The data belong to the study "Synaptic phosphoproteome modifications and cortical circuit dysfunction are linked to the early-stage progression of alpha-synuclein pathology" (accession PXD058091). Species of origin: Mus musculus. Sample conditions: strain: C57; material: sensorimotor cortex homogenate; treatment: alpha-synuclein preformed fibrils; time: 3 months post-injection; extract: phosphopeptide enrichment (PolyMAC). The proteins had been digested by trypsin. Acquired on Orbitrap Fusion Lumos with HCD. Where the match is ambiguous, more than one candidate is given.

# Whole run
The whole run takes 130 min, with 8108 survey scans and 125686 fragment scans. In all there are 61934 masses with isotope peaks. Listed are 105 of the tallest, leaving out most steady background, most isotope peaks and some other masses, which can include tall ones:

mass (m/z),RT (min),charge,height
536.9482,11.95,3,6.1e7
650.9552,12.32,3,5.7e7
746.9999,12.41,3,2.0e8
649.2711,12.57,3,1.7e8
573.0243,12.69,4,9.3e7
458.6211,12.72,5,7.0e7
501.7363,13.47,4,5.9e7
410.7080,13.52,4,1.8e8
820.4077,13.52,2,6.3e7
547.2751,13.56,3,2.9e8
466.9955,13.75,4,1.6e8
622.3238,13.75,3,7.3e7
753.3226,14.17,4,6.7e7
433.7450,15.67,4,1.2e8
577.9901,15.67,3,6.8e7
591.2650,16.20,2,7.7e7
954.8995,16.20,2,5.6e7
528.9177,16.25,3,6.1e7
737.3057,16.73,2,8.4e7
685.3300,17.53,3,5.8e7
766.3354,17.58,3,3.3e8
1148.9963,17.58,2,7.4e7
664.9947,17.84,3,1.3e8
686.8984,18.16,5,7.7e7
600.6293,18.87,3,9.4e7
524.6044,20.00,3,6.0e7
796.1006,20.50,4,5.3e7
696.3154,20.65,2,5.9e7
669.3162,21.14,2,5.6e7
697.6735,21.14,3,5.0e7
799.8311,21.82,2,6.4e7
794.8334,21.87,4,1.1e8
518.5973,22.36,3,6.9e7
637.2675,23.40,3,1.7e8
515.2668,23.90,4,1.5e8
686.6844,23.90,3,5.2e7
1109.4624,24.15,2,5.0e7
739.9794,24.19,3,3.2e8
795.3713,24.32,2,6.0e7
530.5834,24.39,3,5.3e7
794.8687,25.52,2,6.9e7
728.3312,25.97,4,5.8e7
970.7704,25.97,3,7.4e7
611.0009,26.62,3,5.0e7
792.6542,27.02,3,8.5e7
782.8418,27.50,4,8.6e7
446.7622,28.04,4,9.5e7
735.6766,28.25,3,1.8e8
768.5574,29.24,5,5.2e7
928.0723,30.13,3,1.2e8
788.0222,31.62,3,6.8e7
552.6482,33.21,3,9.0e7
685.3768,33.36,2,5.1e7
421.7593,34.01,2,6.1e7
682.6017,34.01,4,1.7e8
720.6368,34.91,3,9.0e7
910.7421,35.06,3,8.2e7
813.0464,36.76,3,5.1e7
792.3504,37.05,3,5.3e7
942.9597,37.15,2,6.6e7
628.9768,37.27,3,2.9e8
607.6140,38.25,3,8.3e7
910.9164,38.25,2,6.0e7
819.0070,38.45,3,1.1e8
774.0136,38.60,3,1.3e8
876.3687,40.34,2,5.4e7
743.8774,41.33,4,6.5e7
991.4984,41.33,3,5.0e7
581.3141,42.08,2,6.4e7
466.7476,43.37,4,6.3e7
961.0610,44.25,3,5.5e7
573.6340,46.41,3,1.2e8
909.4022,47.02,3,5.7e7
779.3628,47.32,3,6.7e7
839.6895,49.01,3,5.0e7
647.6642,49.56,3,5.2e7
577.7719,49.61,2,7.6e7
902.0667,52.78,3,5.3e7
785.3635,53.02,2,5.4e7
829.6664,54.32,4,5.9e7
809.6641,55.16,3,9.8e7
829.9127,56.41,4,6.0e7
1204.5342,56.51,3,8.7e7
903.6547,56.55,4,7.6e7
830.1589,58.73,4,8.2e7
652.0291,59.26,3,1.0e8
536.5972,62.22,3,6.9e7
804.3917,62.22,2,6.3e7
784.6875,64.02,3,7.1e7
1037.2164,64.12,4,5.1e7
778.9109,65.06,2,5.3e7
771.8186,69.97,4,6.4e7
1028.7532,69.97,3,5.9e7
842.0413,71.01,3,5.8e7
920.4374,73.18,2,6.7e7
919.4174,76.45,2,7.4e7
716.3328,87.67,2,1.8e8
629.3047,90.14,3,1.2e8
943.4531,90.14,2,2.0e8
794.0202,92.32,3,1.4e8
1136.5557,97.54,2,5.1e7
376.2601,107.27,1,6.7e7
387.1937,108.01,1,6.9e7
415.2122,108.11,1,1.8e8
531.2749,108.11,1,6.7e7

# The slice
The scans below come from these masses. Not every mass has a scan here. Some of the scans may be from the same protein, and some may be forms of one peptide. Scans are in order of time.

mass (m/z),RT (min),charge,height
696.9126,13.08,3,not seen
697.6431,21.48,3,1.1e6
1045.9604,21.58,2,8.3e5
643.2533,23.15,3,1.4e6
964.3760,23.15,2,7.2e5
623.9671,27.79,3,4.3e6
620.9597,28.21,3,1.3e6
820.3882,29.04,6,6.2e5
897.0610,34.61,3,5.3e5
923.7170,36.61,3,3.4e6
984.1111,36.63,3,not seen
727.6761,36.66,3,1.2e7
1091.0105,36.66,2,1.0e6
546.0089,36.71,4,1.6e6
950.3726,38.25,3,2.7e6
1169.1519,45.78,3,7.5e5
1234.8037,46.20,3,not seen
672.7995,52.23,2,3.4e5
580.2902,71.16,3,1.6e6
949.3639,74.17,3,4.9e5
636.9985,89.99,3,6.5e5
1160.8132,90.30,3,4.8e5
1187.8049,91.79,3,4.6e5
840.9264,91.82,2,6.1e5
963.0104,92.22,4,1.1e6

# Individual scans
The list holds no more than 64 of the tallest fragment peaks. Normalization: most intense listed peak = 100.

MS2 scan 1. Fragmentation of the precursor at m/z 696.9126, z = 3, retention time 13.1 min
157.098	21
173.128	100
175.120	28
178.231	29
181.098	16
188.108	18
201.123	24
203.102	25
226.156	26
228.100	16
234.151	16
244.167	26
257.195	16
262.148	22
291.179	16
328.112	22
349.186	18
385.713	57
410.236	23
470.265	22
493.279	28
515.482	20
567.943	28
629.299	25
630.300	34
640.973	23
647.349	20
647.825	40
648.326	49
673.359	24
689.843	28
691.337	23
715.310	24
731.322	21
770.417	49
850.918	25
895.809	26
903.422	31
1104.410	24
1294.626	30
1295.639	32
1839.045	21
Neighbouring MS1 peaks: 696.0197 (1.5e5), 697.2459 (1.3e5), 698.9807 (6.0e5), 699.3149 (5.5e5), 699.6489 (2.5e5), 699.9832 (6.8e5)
Best candidate: SLDDS[+79.9663]EEEDDEDSGHSSR (probable, 85%)
From: Polycystin-2 (Pkd2, O35245)
Fragment assignments: y1 = 175.120, y2 = 262.148, y3 = 349.186, y6 = 630.300, y10 = 1104.410, b2 = 201.123, y16-H3PO4++ = 895.809, a2 = 173.128

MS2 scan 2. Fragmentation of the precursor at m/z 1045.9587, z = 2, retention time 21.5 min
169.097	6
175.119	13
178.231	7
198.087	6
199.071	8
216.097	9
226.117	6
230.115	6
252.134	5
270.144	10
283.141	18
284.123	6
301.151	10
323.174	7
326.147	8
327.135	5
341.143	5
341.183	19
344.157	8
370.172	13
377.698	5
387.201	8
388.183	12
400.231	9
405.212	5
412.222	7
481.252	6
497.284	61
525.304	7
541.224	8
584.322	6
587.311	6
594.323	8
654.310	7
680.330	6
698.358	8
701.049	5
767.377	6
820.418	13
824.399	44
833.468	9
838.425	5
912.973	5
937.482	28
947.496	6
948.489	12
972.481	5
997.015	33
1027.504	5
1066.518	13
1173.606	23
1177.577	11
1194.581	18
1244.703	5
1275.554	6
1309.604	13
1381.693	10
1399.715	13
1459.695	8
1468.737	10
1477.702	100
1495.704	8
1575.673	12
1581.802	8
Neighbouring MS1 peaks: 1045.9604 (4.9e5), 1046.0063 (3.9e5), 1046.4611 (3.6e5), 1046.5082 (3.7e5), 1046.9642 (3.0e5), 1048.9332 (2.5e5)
Best candidate: ATQSQPADQELGS[+79.9663]NSPPQR (probable, 95%)
From: Inactive dipeptidyl peptidase 10 (Dpp10, Q6NXK7)
Fragment assignments: y1 = 175.119, y3 = 400.231, y4 = 497.284, y6 = 698.358, y14 = 1575.673, b3 = 301.151, b4 = 388.183, y7-H3PO4 = 767.377, y8-H3PO4 = 824.399, y9-H3PO4 = 937.482, y11-H3PO4 = 1194.581, y12-H3PO4 = 1309.604, y14-H3PO4 = 1477.702, b3-H2O = 283.141, b3-NH3 = 284.123, b4-H2O = 370.172, int(PA) = 169.097, int(QS-H2O) = 198.087, int(QS) = 216.097, int(QP) = 226.117, int(TQ) = 230.115, int(PPQ) = 323.174, int(QSQ-H2O) = 326.147, int(QSQ) = 344.157, int(PADQE) = 541.224, int(PADQEL) = 654.310

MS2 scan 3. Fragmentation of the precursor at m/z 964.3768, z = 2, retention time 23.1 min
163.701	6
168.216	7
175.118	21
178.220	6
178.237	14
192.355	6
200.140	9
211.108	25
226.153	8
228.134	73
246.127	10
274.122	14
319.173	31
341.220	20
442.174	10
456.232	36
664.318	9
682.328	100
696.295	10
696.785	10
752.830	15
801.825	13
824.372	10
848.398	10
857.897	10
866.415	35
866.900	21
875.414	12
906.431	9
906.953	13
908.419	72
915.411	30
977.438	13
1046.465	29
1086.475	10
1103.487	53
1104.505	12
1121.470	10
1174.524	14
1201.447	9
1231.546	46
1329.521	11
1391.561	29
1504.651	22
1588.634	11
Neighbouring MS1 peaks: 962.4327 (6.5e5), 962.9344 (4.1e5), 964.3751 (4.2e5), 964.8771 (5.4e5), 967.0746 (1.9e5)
Best candidate: VQLC[+57.0215]GAGS[+79.9663]S[+79.9663]PEPEHGSR (secure, 99%)
From: Brain-enriched guanylate kinase-associated protein (Begain, Q68EF6)
Fragment assignments: y1 = 175.118, y3 = 319.173, y4 = 456.232, y6 = 682.328, y8 = 908.419, b2 = 228.134, b3 = 341.220, y6-H2O = 664.318, y9-H3PO4 = 977.438, y11-H3PO4 = 1201.447, y13-H3PO4 = 1329.521, y15-H3PO4++ = 801.825, b2-NH3 = 211.108, a2 = 200.140, int(LC[+57.0215]-CO) = 246.127, int(LC[+57.0215]) = 274.122

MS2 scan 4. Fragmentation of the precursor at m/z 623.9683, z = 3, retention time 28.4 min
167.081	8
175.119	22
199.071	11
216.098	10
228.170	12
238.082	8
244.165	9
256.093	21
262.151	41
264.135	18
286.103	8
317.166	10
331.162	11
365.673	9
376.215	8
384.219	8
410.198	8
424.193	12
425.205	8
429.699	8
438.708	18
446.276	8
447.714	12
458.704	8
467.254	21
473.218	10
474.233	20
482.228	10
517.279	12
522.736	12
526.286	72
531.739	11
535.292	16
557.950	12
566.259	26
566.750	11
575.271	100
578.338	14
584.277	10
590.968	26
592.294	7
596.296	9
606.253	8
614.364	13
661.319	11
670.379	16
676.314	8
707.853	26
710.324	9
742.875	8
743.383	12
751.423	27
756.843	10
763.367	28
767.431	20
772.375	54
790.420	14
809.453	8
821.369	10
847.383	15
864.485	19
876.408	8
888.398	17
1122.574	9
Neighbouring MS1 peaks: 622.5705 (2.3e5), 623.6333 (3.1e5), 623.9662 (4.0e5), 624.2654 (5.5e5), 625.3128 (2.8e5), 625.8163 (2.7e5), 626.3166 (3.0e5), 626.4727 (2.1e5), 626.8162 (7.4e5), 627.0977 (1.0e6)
Best candidate: SLGSSC[+57.0215]RGPGSAGSFLSSR (uncertain, 60%)
From: Urotensin-2 receptor (Uts2r, Q8VIH9), if the peptide is right
Fragment assignments: y1 = 175.119, y2 = 262.151, y12 = 1122.574, y15++ = 763.367, y9-NH3++ = 447.714, b7-H2O++ = 365.673

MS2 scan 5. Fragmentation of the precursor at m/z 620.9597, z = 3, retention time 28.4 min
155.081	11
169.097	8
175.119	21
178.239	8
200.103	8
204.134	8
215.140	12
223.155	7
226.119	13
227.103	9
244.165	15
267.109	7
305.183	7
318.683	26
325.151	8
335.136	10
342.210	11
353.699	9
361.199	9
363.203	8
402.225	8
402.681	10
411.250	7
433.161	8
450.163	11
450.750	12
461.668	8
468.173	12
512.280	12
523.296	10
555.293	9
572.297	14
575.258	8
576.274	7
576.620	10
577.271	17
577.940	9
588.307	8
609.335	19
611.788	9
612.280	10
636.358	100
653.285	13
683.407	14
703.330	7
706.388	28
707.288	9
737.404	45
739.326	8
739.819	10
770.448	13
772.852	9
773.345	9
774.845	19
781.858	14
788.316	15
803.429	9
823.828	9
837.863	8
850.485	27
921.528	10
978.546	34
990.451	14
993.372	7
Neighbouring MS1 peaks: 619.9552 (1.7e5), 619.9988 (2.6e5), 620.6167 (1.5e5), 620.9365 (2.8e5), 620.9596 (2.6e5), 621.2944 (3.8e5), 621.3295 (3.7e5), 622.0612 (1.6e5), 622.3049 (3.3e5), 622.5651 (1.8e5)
Best candidate: QAS[+79.9663]TDAGTAGALTPQHVR (uncertain, 45%); QAST[+79.9663]DAGTAGALTPQHVR (outside chance, 30%); QASTDAGT[+79.9663]AGALTPQHVR (outside chance, 15%)
The peaks do not settle the modification site.
From: Transcriptional coactivator YAP1 (Yap1, P46938)
Fragment assignments, taking the likeliest candidate: y1 = 175.119, y3 = 411.250, y5 = 636.358, y5++ = 318.683, y6 = 737.404, y7 = 850.485, y8 = 921.528, y9 = 978.546, b2 = 200.103, b11-H2O = 993.372

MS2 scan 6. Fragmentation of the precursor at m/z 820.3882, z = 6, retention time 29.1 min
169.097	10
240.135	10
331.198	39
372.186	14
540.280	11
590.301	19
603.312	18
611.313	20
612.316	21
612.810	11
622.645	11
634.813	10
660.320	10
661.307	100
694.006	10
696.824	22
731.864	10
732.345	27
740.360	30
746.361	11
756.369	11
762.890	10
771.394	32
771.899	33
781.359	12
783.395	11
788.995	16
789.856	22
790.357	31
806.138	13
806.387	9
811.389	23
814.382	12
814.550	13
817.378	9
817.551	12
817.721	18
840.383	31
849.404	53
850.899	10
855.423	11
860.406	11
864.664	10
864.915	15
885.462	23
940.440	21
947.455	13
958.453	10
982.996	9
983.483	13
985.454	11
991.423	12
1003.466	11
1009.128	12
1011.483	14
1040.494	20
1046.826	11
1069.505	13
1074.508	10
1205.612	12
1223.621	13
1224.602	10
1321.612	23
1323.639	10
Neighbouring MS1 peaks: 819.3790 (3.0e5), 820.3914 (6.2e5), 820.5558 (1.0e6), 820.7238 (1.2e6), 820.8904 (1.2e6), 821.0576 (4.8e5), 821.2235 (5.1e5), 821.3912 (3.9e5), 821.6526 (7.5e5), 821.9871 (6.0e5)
Best candidate: not identified

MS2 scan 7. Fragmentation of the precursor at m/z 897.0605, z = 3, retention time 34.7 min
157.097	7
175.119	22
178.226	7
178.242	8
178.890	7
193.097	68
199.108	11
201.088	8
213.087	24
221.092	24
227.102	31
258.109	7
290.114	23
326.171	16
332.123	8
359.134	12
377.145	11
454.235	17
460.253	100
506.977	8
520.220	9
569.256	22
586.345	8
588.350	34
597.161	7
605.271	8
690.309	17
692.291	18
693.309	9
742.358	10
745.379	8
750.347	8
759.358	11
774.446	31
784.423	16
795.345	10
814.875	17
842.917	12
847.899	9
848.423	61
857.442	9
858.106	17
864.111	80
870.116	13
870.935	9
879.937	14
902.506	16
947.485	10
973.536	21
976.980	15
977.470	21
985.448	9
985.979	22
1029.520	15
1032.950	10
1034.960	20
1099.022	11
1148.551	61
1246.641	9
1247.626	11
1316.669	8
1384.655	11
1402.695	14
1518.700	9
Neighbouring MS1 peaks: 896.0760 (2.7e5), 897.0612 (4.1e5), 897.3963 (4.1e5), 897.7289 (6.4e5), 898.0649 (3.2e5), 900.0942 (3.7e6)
Best candidate: GYSSPEPDIQDSS[+79.9663]GSEAQSVKPSTR (uncertain, 60%); GYSSPEPDIQDS[+79.9663]SGSEAQSVKPSTR (outside chance, 30%); GYSSPEPDIQDSSGS[+79.9663]EAQSVKPSTR (outside chance, 5%)
The peaks do not settle the modification site.
From: Oxysterol-binding protein-related protein 8 (Osbpl8, B9EJ86)
Fragment assignments, taking the likeliest candidate: y1 = 175.119, y4 = 460.253, y5 = 588.350, y7 = 774.446, y8 = 902.506, y9 = 973.536, y12 = 1246.641, y19++ = 1034.960, b2 = 221.092, y14-H3PO4 = 1402.695, y15-H3PO4++ = 759.358, y17-H3PO4++ = 879.937, y19-H3PO4++ = 985.979, y21-H3PO4++ = 1099.022, b3-H2O = 290.114, b4-H2O = 377.145, a2 = 193.097, int(PDI) = 326.171, int(PDIQD) = 569.256

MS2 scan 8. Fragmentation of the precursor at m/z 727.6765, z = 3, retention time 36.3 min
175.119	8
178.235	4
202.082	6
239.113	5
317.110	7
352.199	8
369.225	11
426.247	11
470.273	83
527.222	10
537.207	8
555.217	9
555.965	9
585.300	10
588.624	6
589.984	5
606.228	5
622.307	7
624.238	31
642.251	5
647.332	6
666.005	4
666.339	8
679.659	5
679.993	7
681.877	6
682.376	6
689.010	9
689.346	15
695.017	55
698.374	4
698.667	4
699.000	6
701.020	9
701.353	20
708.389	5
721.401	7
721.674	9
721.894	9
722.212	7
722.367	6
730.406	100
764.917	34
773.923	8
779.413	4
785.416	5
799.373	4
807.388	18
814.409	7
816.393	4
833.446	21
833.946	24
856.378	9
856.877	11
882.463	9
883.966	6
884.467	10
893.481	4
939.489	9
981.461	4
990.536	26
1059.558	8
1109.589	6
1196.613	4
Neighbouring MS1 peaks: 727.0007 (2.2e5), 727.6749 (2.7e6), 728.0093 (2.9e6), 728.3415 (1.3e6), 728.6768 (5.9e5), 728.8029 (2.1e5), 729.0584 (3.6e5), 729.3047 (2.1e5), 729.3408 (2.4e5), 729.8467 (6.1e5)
Best candidate: SGGDTHS[+79.9663]PPRGLGPSIDTPPR (secure, 99%)
From: SLIT-ROBO Rho GTPase-activating protein 3 (Srgap3, Q812A2)
Fragment assignments: y1 = 175.119, y3 = 369.225, y4 = 470.273, y5 = 585.300, y7 = 785.416, y8 = 882.463, y9 = 939.489, y11 = 1109.589, y13++ = 681.877, y14++ = 730.406, y19+++ = 679.659, y20+++ = 698.667, b3 = 202.082, b4 = 317.110, b6 = 555.217, b7 = 722.212, b17++ = 856.378, y3-NH3 = 352.199, y14-H2O++ = 721.401, y14-NH3++ = 721.894, y15-H3PO4++ = 764.917, y16-H3PO4++ = 833.446, y17-H3PO4++ = 883.966, y18-H2O++ = 981.461, b6-H2O = 537.207, b7-H3PO4 = 624.238, b17-H3PO4++ = 807.388, a6 = 527.222, parent-H3PO4+++ = 695.017, parent-H2O+++ = 721.674, int(TH) = 239.113, y19+++ isotope = 679.993, y13++ isotope = 682.376, y20+++ isotope = 699.000, y16-H3PO4++ isotope = 833.946, b17++ isotope = 856.877, y17-H3PO4++ isotope = 884.467

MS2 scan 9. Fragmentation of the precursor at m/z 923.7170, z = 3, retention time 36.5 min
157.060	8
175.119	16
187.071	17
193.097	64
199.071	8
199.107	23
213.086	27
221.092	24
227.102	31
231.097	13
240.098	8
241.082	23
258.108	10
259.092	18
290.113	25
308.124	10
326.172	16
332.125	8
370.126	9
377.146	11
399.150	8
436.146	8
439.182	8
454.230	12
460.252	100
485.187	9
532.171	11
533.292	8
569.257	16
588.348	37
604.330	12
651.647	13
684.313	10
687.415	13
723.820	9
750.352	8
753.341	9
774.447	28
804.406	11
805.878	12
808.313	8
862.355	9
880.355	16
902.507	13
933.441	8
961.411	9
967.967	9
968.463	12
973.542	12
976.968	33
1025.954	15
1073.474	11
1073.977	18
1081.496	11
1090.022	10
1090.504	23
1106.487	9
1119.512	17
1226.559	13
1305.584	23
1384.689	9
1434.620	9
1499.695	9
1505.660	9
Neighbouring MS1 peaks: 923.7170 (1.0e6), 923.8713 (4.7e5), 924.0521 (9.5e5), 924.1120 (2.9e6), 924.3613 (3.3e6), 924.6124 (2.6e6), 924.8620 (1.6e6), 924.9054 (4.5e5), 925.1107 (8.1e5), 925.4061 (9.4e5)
Best candidate: GYSSPEPDIQDS[+79.9663]S[+79.9663]GSEAQSVKPSTR (outside chance, 30%); GYSSPEPDIQDS[+79.9663]SGS[+79.9663]EAQSVKPSTR (outside chance, 25%); GYSSPEPDIQDSS[+79.9663]GS[+79.9663]EAQSVKPSTR (outside chance, 25%)
The peaks do not settle the modification site.
From: Oxysterol-binding protein-related protein 8 (Osbpl8, B9EJ86), if the peptide is right
Fragment assignments, taking the likeliest candidate: y1 = 175.119, y4 = 460.252, y5 = 588.348, y6 = 687.415, y7 = 774.447, y8 = 902.507, y9 = 973.542, b2 = 221.092, b3 = 308.124, y19-H3PO4++ = 1025.954, b3-H2O = 290.113, b4-H2O = 377.146, a2 = 193.097, int(PDI) = 326.172, int(PEPD) = 439.182, int(PDIQ) = 454.230, int(PDIQD) = 569.257

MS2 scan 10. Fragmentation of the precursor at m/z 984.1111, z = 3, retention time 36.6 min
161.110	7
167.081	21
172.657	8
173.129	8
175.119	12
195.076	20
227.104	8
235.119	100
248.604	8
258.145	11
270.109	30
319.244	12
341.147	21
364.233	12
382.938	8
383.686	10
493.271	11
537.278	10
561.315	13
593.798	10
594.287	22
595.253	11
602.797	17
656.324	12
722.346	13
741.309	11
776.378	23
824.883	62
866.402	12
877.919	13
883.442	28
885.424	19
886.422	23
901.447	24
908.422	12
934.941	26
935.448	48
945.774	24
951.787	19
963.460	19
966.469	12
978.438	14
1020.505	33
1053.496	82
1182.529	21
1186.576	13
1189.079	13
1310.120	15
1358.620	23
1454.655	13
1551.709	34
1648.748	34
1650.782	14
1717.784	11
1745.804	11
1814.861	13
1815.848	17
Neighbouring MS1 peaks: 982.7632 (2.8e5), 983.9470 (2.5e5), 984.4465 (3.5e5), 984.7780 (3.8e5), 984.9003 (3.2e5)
Best candidate: HPGDAPVLNHPS[+79.9663]PPGSQEPAYQGSTSSR (probable, 90%)
From: Rho guanine nucleotide exchange factor 11 (Arhgef11, Q68FM7)
Fragment assignments: y1 = 175.119, y6 = 594.287, y7 = 722.346, y10 = 1053.496, y11 = 1182.529, y14 = 1454.655, y15 = 1551.709, y16 = 1648.748, y16++ = 824.883, y26++ = 1358.620, b2 = 235.119, b9 = 901.447, y17-H3PO4 = 1717.784, y18-H3PO4 = 1814.861, b7-H2O = 656.324, b9-H2O = 883.442, b10-H2O = 1020.505, b12-H3PO4++ = 602.797, parent-NH3+++ = 978.438, int(EP) = 227.104, int(PGD) = 270.109, int(PGDA) = 341.147, int(PVLNH) = 561.315

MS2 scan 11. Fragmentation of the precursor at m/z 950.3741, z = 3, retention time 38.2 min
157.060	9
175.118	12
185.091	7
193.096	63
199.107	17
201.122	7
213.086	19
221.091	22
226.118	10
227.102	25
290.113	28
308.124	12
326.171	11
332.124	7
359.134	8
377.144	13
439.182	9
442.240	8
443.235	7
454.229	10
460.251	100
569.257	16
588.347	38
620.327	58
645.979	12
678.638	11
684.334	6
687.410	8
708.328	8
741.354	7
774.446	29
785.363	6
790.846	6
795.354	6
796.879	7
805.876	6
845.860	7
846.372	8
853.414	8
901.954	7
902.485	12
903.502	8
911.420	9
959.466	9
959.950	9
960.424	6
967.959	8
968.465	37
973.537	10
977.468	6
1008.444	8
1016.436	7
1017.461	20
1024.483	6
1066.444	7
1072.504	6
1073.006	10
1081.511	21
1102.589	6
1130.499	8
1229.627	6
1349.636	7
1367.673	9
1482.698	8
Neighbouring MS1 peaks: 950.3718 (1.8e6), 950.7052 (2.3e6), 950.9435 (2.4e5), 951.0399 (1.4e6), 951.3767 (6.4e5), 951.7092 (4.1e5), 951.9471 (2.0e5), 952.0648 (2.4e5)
Best candidate: GYSS[+79.9663]PEPDIQDS[+79.9663]S[+79.9663]GSEAQSVKPSTR (outside chance, 20%); GYSSPEPDIQDS[+79.9663]S[+79.9663]GS[+79.9663]EAQSVKPSTR (outside chance, 20%); GYSS[+79.9663]PEPDIQDS[+79.9663]SGS[+79.9663]EAQSVKPSTR (outside chance, 20%); GYSS[+79.9663]PEPDIQDSS[+79.9663]GS[+79.9663]EAQSVKPSTR (outside chance, 15%)
The peaks do not settle the modification site.
From: Oxysterol-binding protein-related protein 8 (Osbpl8, B9EJ86), if the peptide is right
Fragment assignments, taking the likeliest candidate: y1 = 175.118, y4 = 460.251, y5 = 588.347, y6 = 687.410, y7 = 774.446, y9 = 973.537, y10 = 1102.589, b2 = 221.091, b3 = 308.124, y4-H2O = 442.240, y8-NH3++ = 443.235, y12-NH3 = 1229.627, y19-NH3++ = 1066.444, b3-H2O = 290.113, b4-H3PO4 = 377.144, a2 = 193.096, int(PS) = 185.091, int(PE-CO) = 199.107, int(PD) = 213.086, int(PE) = 227.102, int(PDI) = 326.171, int(PEPD) = 439.182, int(PDIQ) = 454.229, int(PDIQD) = 569.257

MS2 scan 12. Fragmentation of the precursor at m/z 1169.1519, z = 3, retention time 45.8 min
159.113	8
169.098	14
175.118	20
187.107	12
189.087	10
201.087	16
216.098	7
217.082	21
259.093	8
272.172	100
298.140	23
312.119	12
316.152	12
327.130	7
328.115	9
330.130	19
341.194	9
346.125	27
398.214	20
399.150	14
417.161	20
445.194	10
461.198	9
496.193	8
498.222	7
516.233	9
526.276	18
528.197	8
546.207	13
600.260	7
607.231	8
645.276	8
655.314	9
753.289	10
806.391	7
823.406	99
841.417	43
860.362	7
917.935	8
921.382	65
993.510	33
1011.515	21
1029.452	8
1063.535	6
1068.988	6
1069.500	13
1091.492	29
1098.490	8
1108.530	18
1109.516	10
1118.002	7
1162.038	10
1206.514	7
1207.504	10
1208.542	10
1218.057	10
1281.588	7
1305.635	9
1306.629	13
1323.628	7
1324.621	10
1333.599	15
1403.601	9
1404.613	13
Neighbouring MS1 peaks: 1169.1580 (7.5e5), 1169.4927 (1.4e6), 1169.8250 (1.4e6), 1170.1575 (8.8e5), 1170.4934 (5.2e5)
Best candidate: no peptide assigned

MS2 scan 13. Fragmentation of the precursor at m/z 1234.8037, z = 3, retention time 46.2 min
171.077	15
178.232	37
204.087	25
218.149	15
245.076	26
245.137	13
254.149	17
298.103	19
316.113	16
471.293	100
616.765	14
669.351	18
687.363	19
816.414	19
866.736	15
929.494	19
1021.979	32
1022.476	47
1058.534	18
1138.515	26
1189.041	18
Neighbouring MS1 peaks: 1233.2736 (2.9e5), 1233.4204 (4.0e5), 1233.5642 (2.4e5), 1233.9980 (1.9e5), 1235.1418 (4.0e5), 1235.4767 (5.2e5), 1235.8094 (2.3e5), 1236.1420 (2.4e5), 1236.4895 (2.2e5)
Best candidate: EADEEDS[+79.9663]DEETS[+79.9663]YPERSEQEEELESEPGVAK (outside chance, 30%); EADEEDSDEET[+79.9663]S[+79.9663]YPERSEQEEELESEPGVAK (outside chance, 15%); EADEEDS[+79.9663]DEET[+79.9663]SYPERSEQEEELESEPGVAK (outside chance, 15%); EADEEDSDEETS[+79.9663]Y[+79.9663]PERSEQEEELESEPGVAK (outside chance, 10%)
The peaks do not settle the modification site.
From: Mitochondrial transcription rescue factor 1 (Mtres1, Q9CQF4), if the peptide is right
Fragment assignments, taking the likeliest candidate: y2 = 218.149, y5 = 471.293, y7 = 687.363, y8 = 816.414, y9 = 929.494, y10 = 1058.534, y18++ = 1021.979, b3 = 316.113, y7-H2O = 669.351, b3-H2O = 298.103, int(DE) = 245.076, int(PGV) = 254.149, y18++ isotope = 1022.476

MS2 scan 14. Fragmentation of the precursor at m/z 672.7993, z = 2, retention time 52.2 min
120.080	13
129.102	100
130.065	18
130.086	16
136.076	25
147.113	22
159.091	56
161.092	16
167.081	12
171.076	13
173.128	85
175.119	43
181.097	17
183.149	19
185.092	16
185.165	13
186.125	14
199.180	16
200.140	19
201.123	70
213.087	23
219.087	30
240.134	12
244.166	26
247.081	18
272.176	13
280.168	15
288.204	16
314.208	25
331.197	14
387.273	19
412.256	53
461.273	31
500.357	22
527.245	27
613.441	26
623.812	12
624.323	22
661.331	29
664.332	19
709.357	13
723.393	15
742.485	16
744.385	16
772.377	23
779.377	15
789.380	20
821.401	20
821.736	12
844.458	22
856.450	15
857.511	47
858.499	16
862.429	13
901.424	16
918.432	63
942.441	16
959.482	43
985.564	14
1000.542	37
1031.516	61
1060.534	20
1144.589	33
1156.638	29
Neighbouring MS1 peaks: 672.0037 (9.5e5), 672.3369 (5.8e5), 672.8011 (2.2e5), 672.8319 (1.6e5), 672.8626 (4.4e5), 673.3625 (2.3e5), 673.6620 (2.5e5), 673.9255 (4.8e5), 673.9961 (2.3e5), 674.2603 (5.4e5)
Best candidate: WTDYSLS[+79.9663]PPAK (probable, 85%); WTDYS[+79.9663]LSPPAK (outside chance, 15%)
The peaks do not settle the modification site.
From: Rho guanine nucleotide exchange factor 11 (Arhgef11, Q68FM7)
Fragment assignments, taking the likeliest candidate: y1 = 147.113, y4 = 412.256, y7 = 779.377, y8 = 942.441, y1-H2O = 129.102, y1-NH3 = 130.086, y2-H2O = 200.140, y2-NH3 = 201.123, y8-H3PO4 = 844.458, y9-H3PO4 = 959.482, y10-H3PO4 = 1060.534, parent-H3PO4++ = 623.812, Imm-Y = 136.076, Imm-W = 159.091

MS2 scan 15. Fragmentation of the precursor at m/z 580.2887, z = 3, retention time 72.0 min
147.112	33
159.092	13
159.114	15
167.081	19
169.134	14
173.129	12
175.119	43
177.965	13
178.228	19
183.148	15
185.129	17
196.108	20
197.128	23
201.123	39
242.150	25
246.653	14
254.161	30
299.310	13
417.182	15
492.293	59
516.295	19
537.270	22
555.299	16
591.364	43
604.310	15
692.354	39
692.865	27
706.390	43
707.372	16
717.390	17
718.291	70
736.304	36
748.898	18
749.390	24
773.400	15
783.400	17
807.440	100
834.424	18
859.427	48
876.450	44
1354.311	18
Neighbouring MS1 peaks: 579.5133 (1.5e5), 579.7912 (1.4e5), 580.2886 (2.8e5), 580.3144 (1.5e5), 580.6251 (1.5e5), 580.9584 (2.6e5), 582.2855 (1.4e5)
Best candidate: RPS[+79.9663]VDTPVTDVGFLR (favoured, 65%); RPSVDT[+79.9663]PVTDVGFLR (outside chance, 35%)
The peaks do not settle the modification site.
From: Brain-enriched guanylate kinase-associated protein (Begain, Q68EF6)
Fragment assignments, taking the likeliest candidate: y1 = 175.119, y4 = 492.293, y4++ = 246.653, y5 = 591.364, y6 = 706.390, y7 = 807.440, b2 = 254.161, b6 = 736.304, b7++ = 417.182, b5-H3PO4 = 537.270, b6-H2O = 718.291, int(PV-CO) = 169.134, int(VT-CO) = 173.129, int(PV) = 197.128, int(VT) = 201.123

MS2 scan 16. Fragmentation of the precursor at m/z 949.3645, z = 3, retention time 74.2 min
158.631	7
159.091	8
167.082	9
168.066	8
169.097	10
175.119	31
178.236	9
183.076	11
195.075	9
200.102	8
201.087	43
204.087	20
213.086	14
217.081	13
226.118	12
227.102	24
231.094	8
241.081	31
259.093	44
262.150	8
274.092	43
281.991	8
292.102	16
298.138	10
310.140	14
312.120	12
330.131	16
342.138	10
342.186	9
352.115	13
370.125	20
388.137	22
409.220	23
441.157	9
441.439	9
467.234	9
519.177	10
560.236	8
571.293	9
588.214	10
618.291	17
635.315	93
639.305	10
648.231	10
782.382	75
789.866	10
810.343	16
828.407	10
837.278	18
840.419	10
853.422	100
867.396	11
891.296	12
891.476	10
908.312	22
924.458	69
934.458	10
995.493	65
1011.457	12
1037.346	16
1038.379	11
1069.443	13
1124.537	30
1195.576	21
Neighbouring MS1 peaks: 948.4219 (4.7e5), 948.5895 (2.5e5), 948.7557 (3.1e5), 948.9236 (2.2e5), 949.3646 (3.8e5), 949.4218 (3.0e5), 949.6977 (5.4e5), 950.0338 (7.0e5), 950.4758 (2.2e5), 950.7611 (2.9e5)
Best candidate: AQNS[+79.9663]TDS[+79.9663]AAEEEEEAEAAAFPEAYR (uncertain, 50%); AQNST[+79.9663]DS[+79.9663]AAEEEEEAEAAAFPEAYR (outside chance, 25%); AQNS[+79.9663]T[+79.9663]DSAAEEEEEAEAAAFPEAYR (outside chance, 20%)
The peaks do not settle the modification site.
From: Brain-enriched guanylate kinase-associated protein (Begain, Q68EF6)
Fragment assignments, taking the likeliest candidate: y1 = 175.119, y3 = 409.220, y5 = 635.315, y6 = 782.382, y7 = 853.422, y8 = 924.458, y9 = 995.493, y10 = 1124.537, y11 = 1195.576, b2 = 200.102, y5-NH3 = 618.291, b2-NH3 = 183.076, b8-H3PO4 = 837.278, b9-H3PO4 = 908.312, int(AE) = 201.087, int(TD) = 217.081, int(PE) = 227.102, int(EE-H2O) = 241.081, int(EE) = 259.093, int(PEA) = 298.138, int(AEE-H2O) = 312.120, int(AEE) = 330.131, int(EEE-H2O) = 370.125, int(EEE) = 388.137

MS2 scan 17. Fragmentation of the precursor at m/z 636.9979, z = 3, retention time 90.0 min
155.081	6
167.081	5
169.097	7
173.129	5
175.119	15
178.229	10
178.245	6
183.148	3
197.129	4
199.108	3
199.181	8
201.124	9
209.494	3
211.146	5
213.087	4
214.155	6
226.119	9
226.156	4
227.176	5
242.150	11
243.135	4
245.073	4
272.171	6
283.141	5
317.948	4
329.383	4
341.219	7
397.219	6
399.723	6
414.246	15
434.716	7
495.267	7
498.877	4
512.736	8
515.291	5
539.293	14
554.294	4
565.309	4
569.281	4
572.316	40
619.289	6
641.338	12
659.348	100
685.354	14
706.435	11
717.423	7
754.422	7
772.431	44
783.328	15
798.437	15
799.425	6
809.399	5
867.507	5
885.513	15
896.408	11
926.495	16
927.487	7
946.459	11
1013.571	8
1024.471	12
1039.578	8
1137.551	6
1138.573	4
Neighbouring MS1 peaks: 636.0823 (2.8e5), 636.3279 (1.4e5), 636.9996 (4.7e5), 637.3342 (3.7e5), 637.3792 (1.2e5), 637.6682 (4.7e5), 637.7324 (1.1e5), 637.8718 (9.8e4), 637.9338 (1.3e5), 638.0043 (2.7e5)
Best candidate: SKS[+79.9663]EASLLQLLSGTPAAR (uncertain, 40%); SKSEAS[+79.9663]LLQLLSGTPAAR (outside chance, 35%); S[+79.9663]KSEASLLQLLSGTPAAR (outside chance, 20%)
The peaks do not settle the modification site.
From: Pleckstrin homology domain-containing family G member 5 (Plekhg5, Q66T02)
Fragment assignments, taking the likeliest candidate: y1 = 175.119, y4 = 414.246, y5 = 515.291, y6 = 572.316, y7 = 659.348, y8 = 772.431, y9 = 885.513, y10 = 1013.571, b7 = 783.328, b8 = 896.408, b9 = 1024.471, b9++ = 512.736, b10 = 1137.551, b10++ = 569.281, y4-NH3 = 397.219, y7-H2O = 641.338, y8-H2O = 754.422, y9-H2O = 867.507, b2-NH3 = 199.108, b7-H3PO4 = 685.354, b8-H3PO4 = 798.437, b8-H3PO4++ = 399.723, b9-H3PO4 = 926.495, b10-H3PO4 = 1039.578, int(PA) = 169.097, int(SL-CO) = 173.129, int(LL-CO) = 199.181, int(SL) = 201.124, int(LQ-CO) = 214.155, int(LL) = 227.176, int(LQ) = 242.150

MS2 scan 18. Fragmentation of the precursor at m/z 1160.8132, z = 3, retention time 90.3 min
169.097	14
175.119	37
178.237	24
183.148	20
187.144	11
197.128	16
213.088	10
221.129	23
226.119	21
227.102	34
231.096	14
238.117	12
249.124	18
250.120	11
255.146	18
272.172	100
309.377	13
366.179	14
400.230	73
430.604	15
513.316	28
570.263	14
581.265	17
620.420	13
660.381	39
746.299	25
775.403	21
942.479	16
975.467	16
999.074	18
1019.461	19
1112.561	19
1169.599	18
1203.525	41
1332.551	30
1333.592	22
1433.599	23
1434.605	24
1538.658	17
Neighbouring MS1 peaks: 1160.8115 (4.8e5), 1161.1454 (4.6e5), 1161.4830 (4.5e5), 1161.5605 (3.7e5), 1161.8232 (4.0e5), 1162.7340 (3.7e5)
Best candidate: TFTPLPEFEQDEDDGEVTEDS[+79.9663]DEDFIQPR (probable, 90%)
From: E3 ubiquitin-protein ligase TRIM33 (Trim33, Q99PP7)
Fragment assignments: y1 = 175.119, y2 = 272.172, y3 = 400.230, y4 = 513.316, y5 = 660.381, y6 = 775.403, y8 = 1019.461, b2 = 249.124, y2-NH3 = 255.146, y10-H3PO4 = 1203.525, y11-H3PO4 = 1332.551, y12-H3PO4 = 1433.599, a2 = 221.129, int(TE-H2O) = 213.088, int(QP) = 226.119, int(PE) = 227.102, int(TE) = 231.096, int(PEFEQD) = 746.299, y12-H3PO4 isotope = 1434.605

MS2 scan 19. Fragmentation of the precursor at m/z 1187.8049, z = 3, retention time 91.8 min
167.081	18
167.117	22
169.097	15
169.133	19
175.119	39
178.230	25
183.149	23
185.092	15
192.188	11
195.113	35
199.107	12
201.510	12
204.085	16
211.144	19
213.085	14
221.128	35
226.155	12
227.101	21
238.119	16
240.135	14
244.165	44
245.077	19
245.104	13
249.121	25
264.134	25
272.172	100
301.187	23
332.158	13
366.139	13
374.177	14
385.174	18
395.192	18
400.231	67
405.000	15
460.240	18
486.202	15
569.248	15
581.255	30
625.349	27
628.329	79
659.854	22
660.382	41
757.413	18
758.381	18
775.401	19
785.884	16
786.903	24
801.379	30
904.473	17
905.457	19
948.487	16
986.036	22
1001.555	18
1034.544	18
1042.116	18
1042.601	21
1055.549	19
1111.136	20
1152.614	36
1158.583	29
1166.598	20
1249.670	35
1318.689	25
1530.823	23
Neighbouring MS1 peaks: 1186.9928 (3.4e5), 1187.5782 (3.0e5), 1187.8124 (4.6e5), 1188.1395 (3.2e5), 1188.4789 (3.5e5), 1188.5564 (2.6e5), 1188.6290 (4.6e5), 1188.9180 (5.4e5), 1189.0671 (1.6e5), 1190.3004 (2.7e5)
Best candidate: TFT[+79.9663]PLPEFEQDEDDGEVTEDS[+79.9663]DEDFIQPR via the M+1 peak (uncertain, 45%); TFT[+79.9663]PLPEFEQDEDDGEVT[+79.9663]EDSDEDFIQPR via the M+1 peak (outside chance, 30%); TFTPLPEFEQDEDDGEVT[+79.9663]EDS[+79.9663]DEDFIQPR via the M+1 peak (outside chance, 10%)
The peaks do not settle the modification site.
From: E3 ubiquitin-protein ligase TRIM33 (Trim33, Q99PP7), if the peptide is right
Fragment assignments, taking the likeliest candidate: y1 = 175.119, y2 = 272.172, y3 = 400.231, y5 = 660.382, y6 = 775.401, b2 = 249.121, y6-H2O = 757.413, y6-NH3 = 758.381, b3-H3PO4 = 332.158, a2 = 221.128

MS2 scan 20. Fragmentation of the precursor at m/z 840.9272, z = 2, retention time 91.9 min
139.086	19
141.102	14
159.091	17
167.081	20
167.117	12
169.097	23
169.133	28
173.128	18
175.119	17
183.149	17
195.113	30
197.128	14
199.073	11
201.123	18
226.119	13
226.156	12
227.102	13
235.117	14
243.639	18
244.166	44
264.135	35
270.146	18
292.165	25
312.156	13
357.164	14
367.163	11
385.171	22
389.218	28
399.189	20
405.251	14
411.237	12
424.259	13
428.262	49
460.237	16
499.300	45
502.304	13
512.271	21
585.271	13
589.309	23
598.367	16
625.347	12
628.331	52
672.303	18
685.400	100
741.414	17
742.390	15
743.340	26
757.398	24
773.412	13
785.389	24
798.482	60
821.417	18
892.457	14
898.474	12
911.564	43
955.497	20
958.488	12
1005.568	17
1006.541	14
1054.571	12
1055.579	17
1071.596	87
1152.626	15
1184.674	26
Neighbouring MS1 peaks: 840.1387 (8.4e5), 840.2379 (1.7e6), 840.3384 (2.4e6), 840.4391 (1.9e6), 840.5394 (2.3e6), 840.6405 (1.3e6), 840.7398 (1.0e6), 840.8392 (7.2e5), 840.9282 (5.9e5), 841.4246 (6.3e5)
Best candidate: SLS[+79.9663]ELC[+57.0215]LISVAPGVR (probable, 90%); S[+79.9663]LSELC[+57.0215]LISVAPGVR (outside chance, 5%)
The peaks do not settle the modification site.
From: Pleckstrin homology domain-containing family G member 5 (Plekhg5, Q66T02)
Fragment assignments, taking the likeliest candidate: y1 = 175.119, y4 = 428.262, y5 = 499.300, y6 = 598.367, y7 = 685.400, y8 = 798.482, y9 = 911.564, y10 = 1071.596, y11 = 1184.674, b2 = 201.123, y4-NH3 = 411.237, y10-NH3 = 1054.571, b3-H3PO4 = 270.146, b4-H3PO4 = 399.189, b5-H3PO4 = 512.271, b6-H3PO4 = 672.303, b7-H3PO4 = 785.389, b8-H3PO4 = 898.474, a2 = 173.128, int(AP-CO) = 141.102, int(AP) = 169.097, int(APG) = 226.119

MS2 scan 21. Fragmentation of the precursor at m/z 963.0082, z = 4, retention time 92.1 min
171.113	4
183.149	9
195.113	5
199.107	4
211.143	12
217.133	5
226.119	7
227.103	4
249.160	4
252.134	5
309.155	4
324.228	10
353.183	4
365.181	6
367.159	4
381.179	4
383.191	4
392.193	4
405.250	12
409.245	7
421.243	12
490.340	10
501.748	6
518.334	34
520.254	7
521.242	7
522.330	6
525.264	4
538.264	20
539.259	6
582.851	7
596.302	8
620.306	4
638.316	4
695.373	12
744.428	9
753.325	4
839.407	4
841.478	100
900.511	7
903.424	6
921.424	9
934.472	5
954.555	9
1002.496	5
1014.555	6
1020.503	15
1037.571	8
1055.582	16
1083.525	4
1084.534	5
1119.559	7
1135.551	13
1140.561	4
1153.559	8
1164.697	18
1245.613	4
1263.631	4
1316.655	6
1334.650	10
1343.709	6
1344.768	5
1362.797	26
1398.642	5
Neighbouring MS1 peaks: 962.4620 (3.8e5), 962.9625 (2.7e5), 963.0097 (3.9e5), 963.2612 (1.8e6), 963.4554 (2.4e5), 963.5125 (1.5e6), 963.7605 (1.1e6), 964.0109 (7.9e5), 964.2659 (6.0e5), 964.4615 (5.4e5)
Best candidate: AS[+79.9663]PATQPPPLLPPSTPGPDATVVGSAPTPLLPPSATAAVK (uncertain, 45%); ASPAT[+79.9663]QPPPLLPPSTPGPDATVVGSAPTPLLPPSATAAVK (outside chance, 10%)
The peaks do not settle the modification site.
From: KH domain-containing, RNA-binding, signal transduction-associated protein 1 (Khdrbs1, Q60749), if the peptide is right
Fragment assignments, taking the likeliest candidate: y8 = 744.428, y9 = 841.478, y9++ = 421.243, y10 = 954.555, y12 = 1164.697, y12++ = 582.851, y14 = 1362.797, b11 = 1153.559, b4-H3PO4 = 309.155, b6-H3PO4 = 538.264, b11-H3PO4 = 1055.582, b11-H2O = 1135.551, int(AV) = 171.113, int(PL-CO) = 183.149, int(PP) = 195.113, int(TP) = 199.107, int(PL) = 211.143, int(QP) = 226.119, int(PGP) = 252.134, int(PLL) = 324.228, int(TPGP) = 353.183, int(PGPD) = 367.159, int(PPST) = 383.191, int(PPPL) = 405.250, int(PTPL) = 409.245, int(PPPLL) = 518.334, int(PTPLL) = 522.330, int(PPSATA) = 525.264

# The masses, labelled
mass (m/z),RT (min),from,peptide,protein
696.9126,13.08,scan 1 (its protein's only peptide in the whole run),SLDDS[+79.9663]EEEDDEDSGHSSR,Pkd2 (rests on one peptide)
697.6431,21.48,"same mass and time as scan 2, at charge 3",ATQSQPADQELGS[+79.9663]NSPPQR,Dpp10
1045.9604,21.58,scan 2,ATQSQPADQELGS[+79.9663]NSPPQR,Dpp10
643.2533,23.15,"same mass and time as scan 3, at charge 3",VQLC[+57.0215]GAGS[+79.9663]S[+79.9663]PEPEHGSR,Begain
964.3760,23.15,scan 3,VQLC[+57.0215]GAGS[+79.9663]S[+79.9663]PEPEHGSR,Begain
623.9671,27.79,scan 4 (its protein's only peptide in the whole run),SLGSSC[+57.0215]RGPGSAGSFLSSR (uncertain),"Uts2r, if the peptide is right (rests on one peptide)"
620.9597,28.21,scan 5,QAS[+79.9663]TDAGTAGALTPQHVR (site uncertain),Yap1
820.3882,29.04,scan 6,not assigned,-
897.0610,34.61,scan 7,GYSSPEPDIQDSS[+79.9663]GSEAQSVKPSTR (site uncertain),Osbpl8
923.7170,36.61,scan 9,GYSSPEPDIQDS[+79.9663]S[+79.9663]GSEAQSVKPSTR (only a guess),"Osbpl8, if the peptide is right"
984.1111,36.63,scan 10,HPGDAPVLNHPS[+79.9663]PPGSQEPAYQGSTSSR,Arhgef11
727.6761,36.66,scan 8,SGGDTHS[+79.9663]PPRGLGPSIDTPPR,Srgap3
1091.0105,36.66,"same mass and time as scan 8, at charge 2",SGGDTHS[+79.9663]PPRGLGPSIDTPPR,Srgap3
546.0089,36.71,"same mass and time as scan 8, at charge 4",SGGDTHS[+79.9663]PPRGLGPSIDTPPR,Srgap3
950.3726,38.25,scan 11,GYSS[+79.9663]PEPDIQDS[+79.9663]S[+79.9663]GSEAQSVKPSTR (only a guess),"Osbpl8, if the peptide is right"
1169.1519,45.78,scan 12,not assigned,-
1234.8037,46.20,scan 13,EADEEDS[+79.9663]DEETS[+79.9663]YPERSEQEEELESEPGVAK (only a guess),"Mtres1, if the peptide is right"
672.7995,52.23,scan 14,WTDYSLS[+79.9663]PPAK (site uncertain),Arhgef11
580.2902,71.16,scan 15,RPS[+79.9663]VDTPVTDVGFLR (site uncertain),Begain
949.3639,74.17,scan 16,AQNS[+79.9663]TDS[+79.9663]AAEEEEEAEAAAFPEAYR (site uncertain),Begain
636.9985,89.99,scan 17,SKS[+79.9663]EASLLQLLSGTPAAR (site uncertain),Plekhg5
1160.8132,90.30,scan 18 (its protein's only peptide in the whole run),TFTPLPEFEQDEDDGEVTEDS[+79.9663]DEDFIQPR,Trim33 (rests on one peptide)
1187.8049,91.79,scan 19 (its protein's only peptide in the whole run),TFT[+79.9663]PLPEFEQDEDDGEVTEDS[+79.9663]DEDFIQPR via the M+1 peak (only a guess),"Trim33, if the peptide is right (rests on one peptide)"
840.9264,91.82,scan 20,SLS[+79.9663]ELC[+57.0215]LISVAPGVR (site uncertain),Plekhg5
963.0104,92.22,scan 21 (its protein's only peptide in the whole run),AS[+79.9663]PATQPPPLLPPSTPGPDATVVGSAPTPLLPPSATAAVK (only a guess),"Khdrbs1, if the peptide is right (rests on one peptide)"

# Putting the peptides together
- Scans 3, 15 and 16: 3 peptides of Brain-enriched guanylate kinase-associated protein (Begain, Q68EF6). These scans cover residues 244-283 and 533-549 of its 600 residues.
- Scans 10 and 14: 2 peptides of Rho guanine nucleotide exchange factor 11 (Arhgef11, Q68FM7). These scans cover residues 1114-1141 and 1504-1514 of its 1552 residues.
- Scans 17 and 20: 2 peptides of Pleckstrin homology domain-containing family G member 5 (Plekhg5, Q66T02). These scans cover residues 936-953 and 962-976 of its 1073 residues.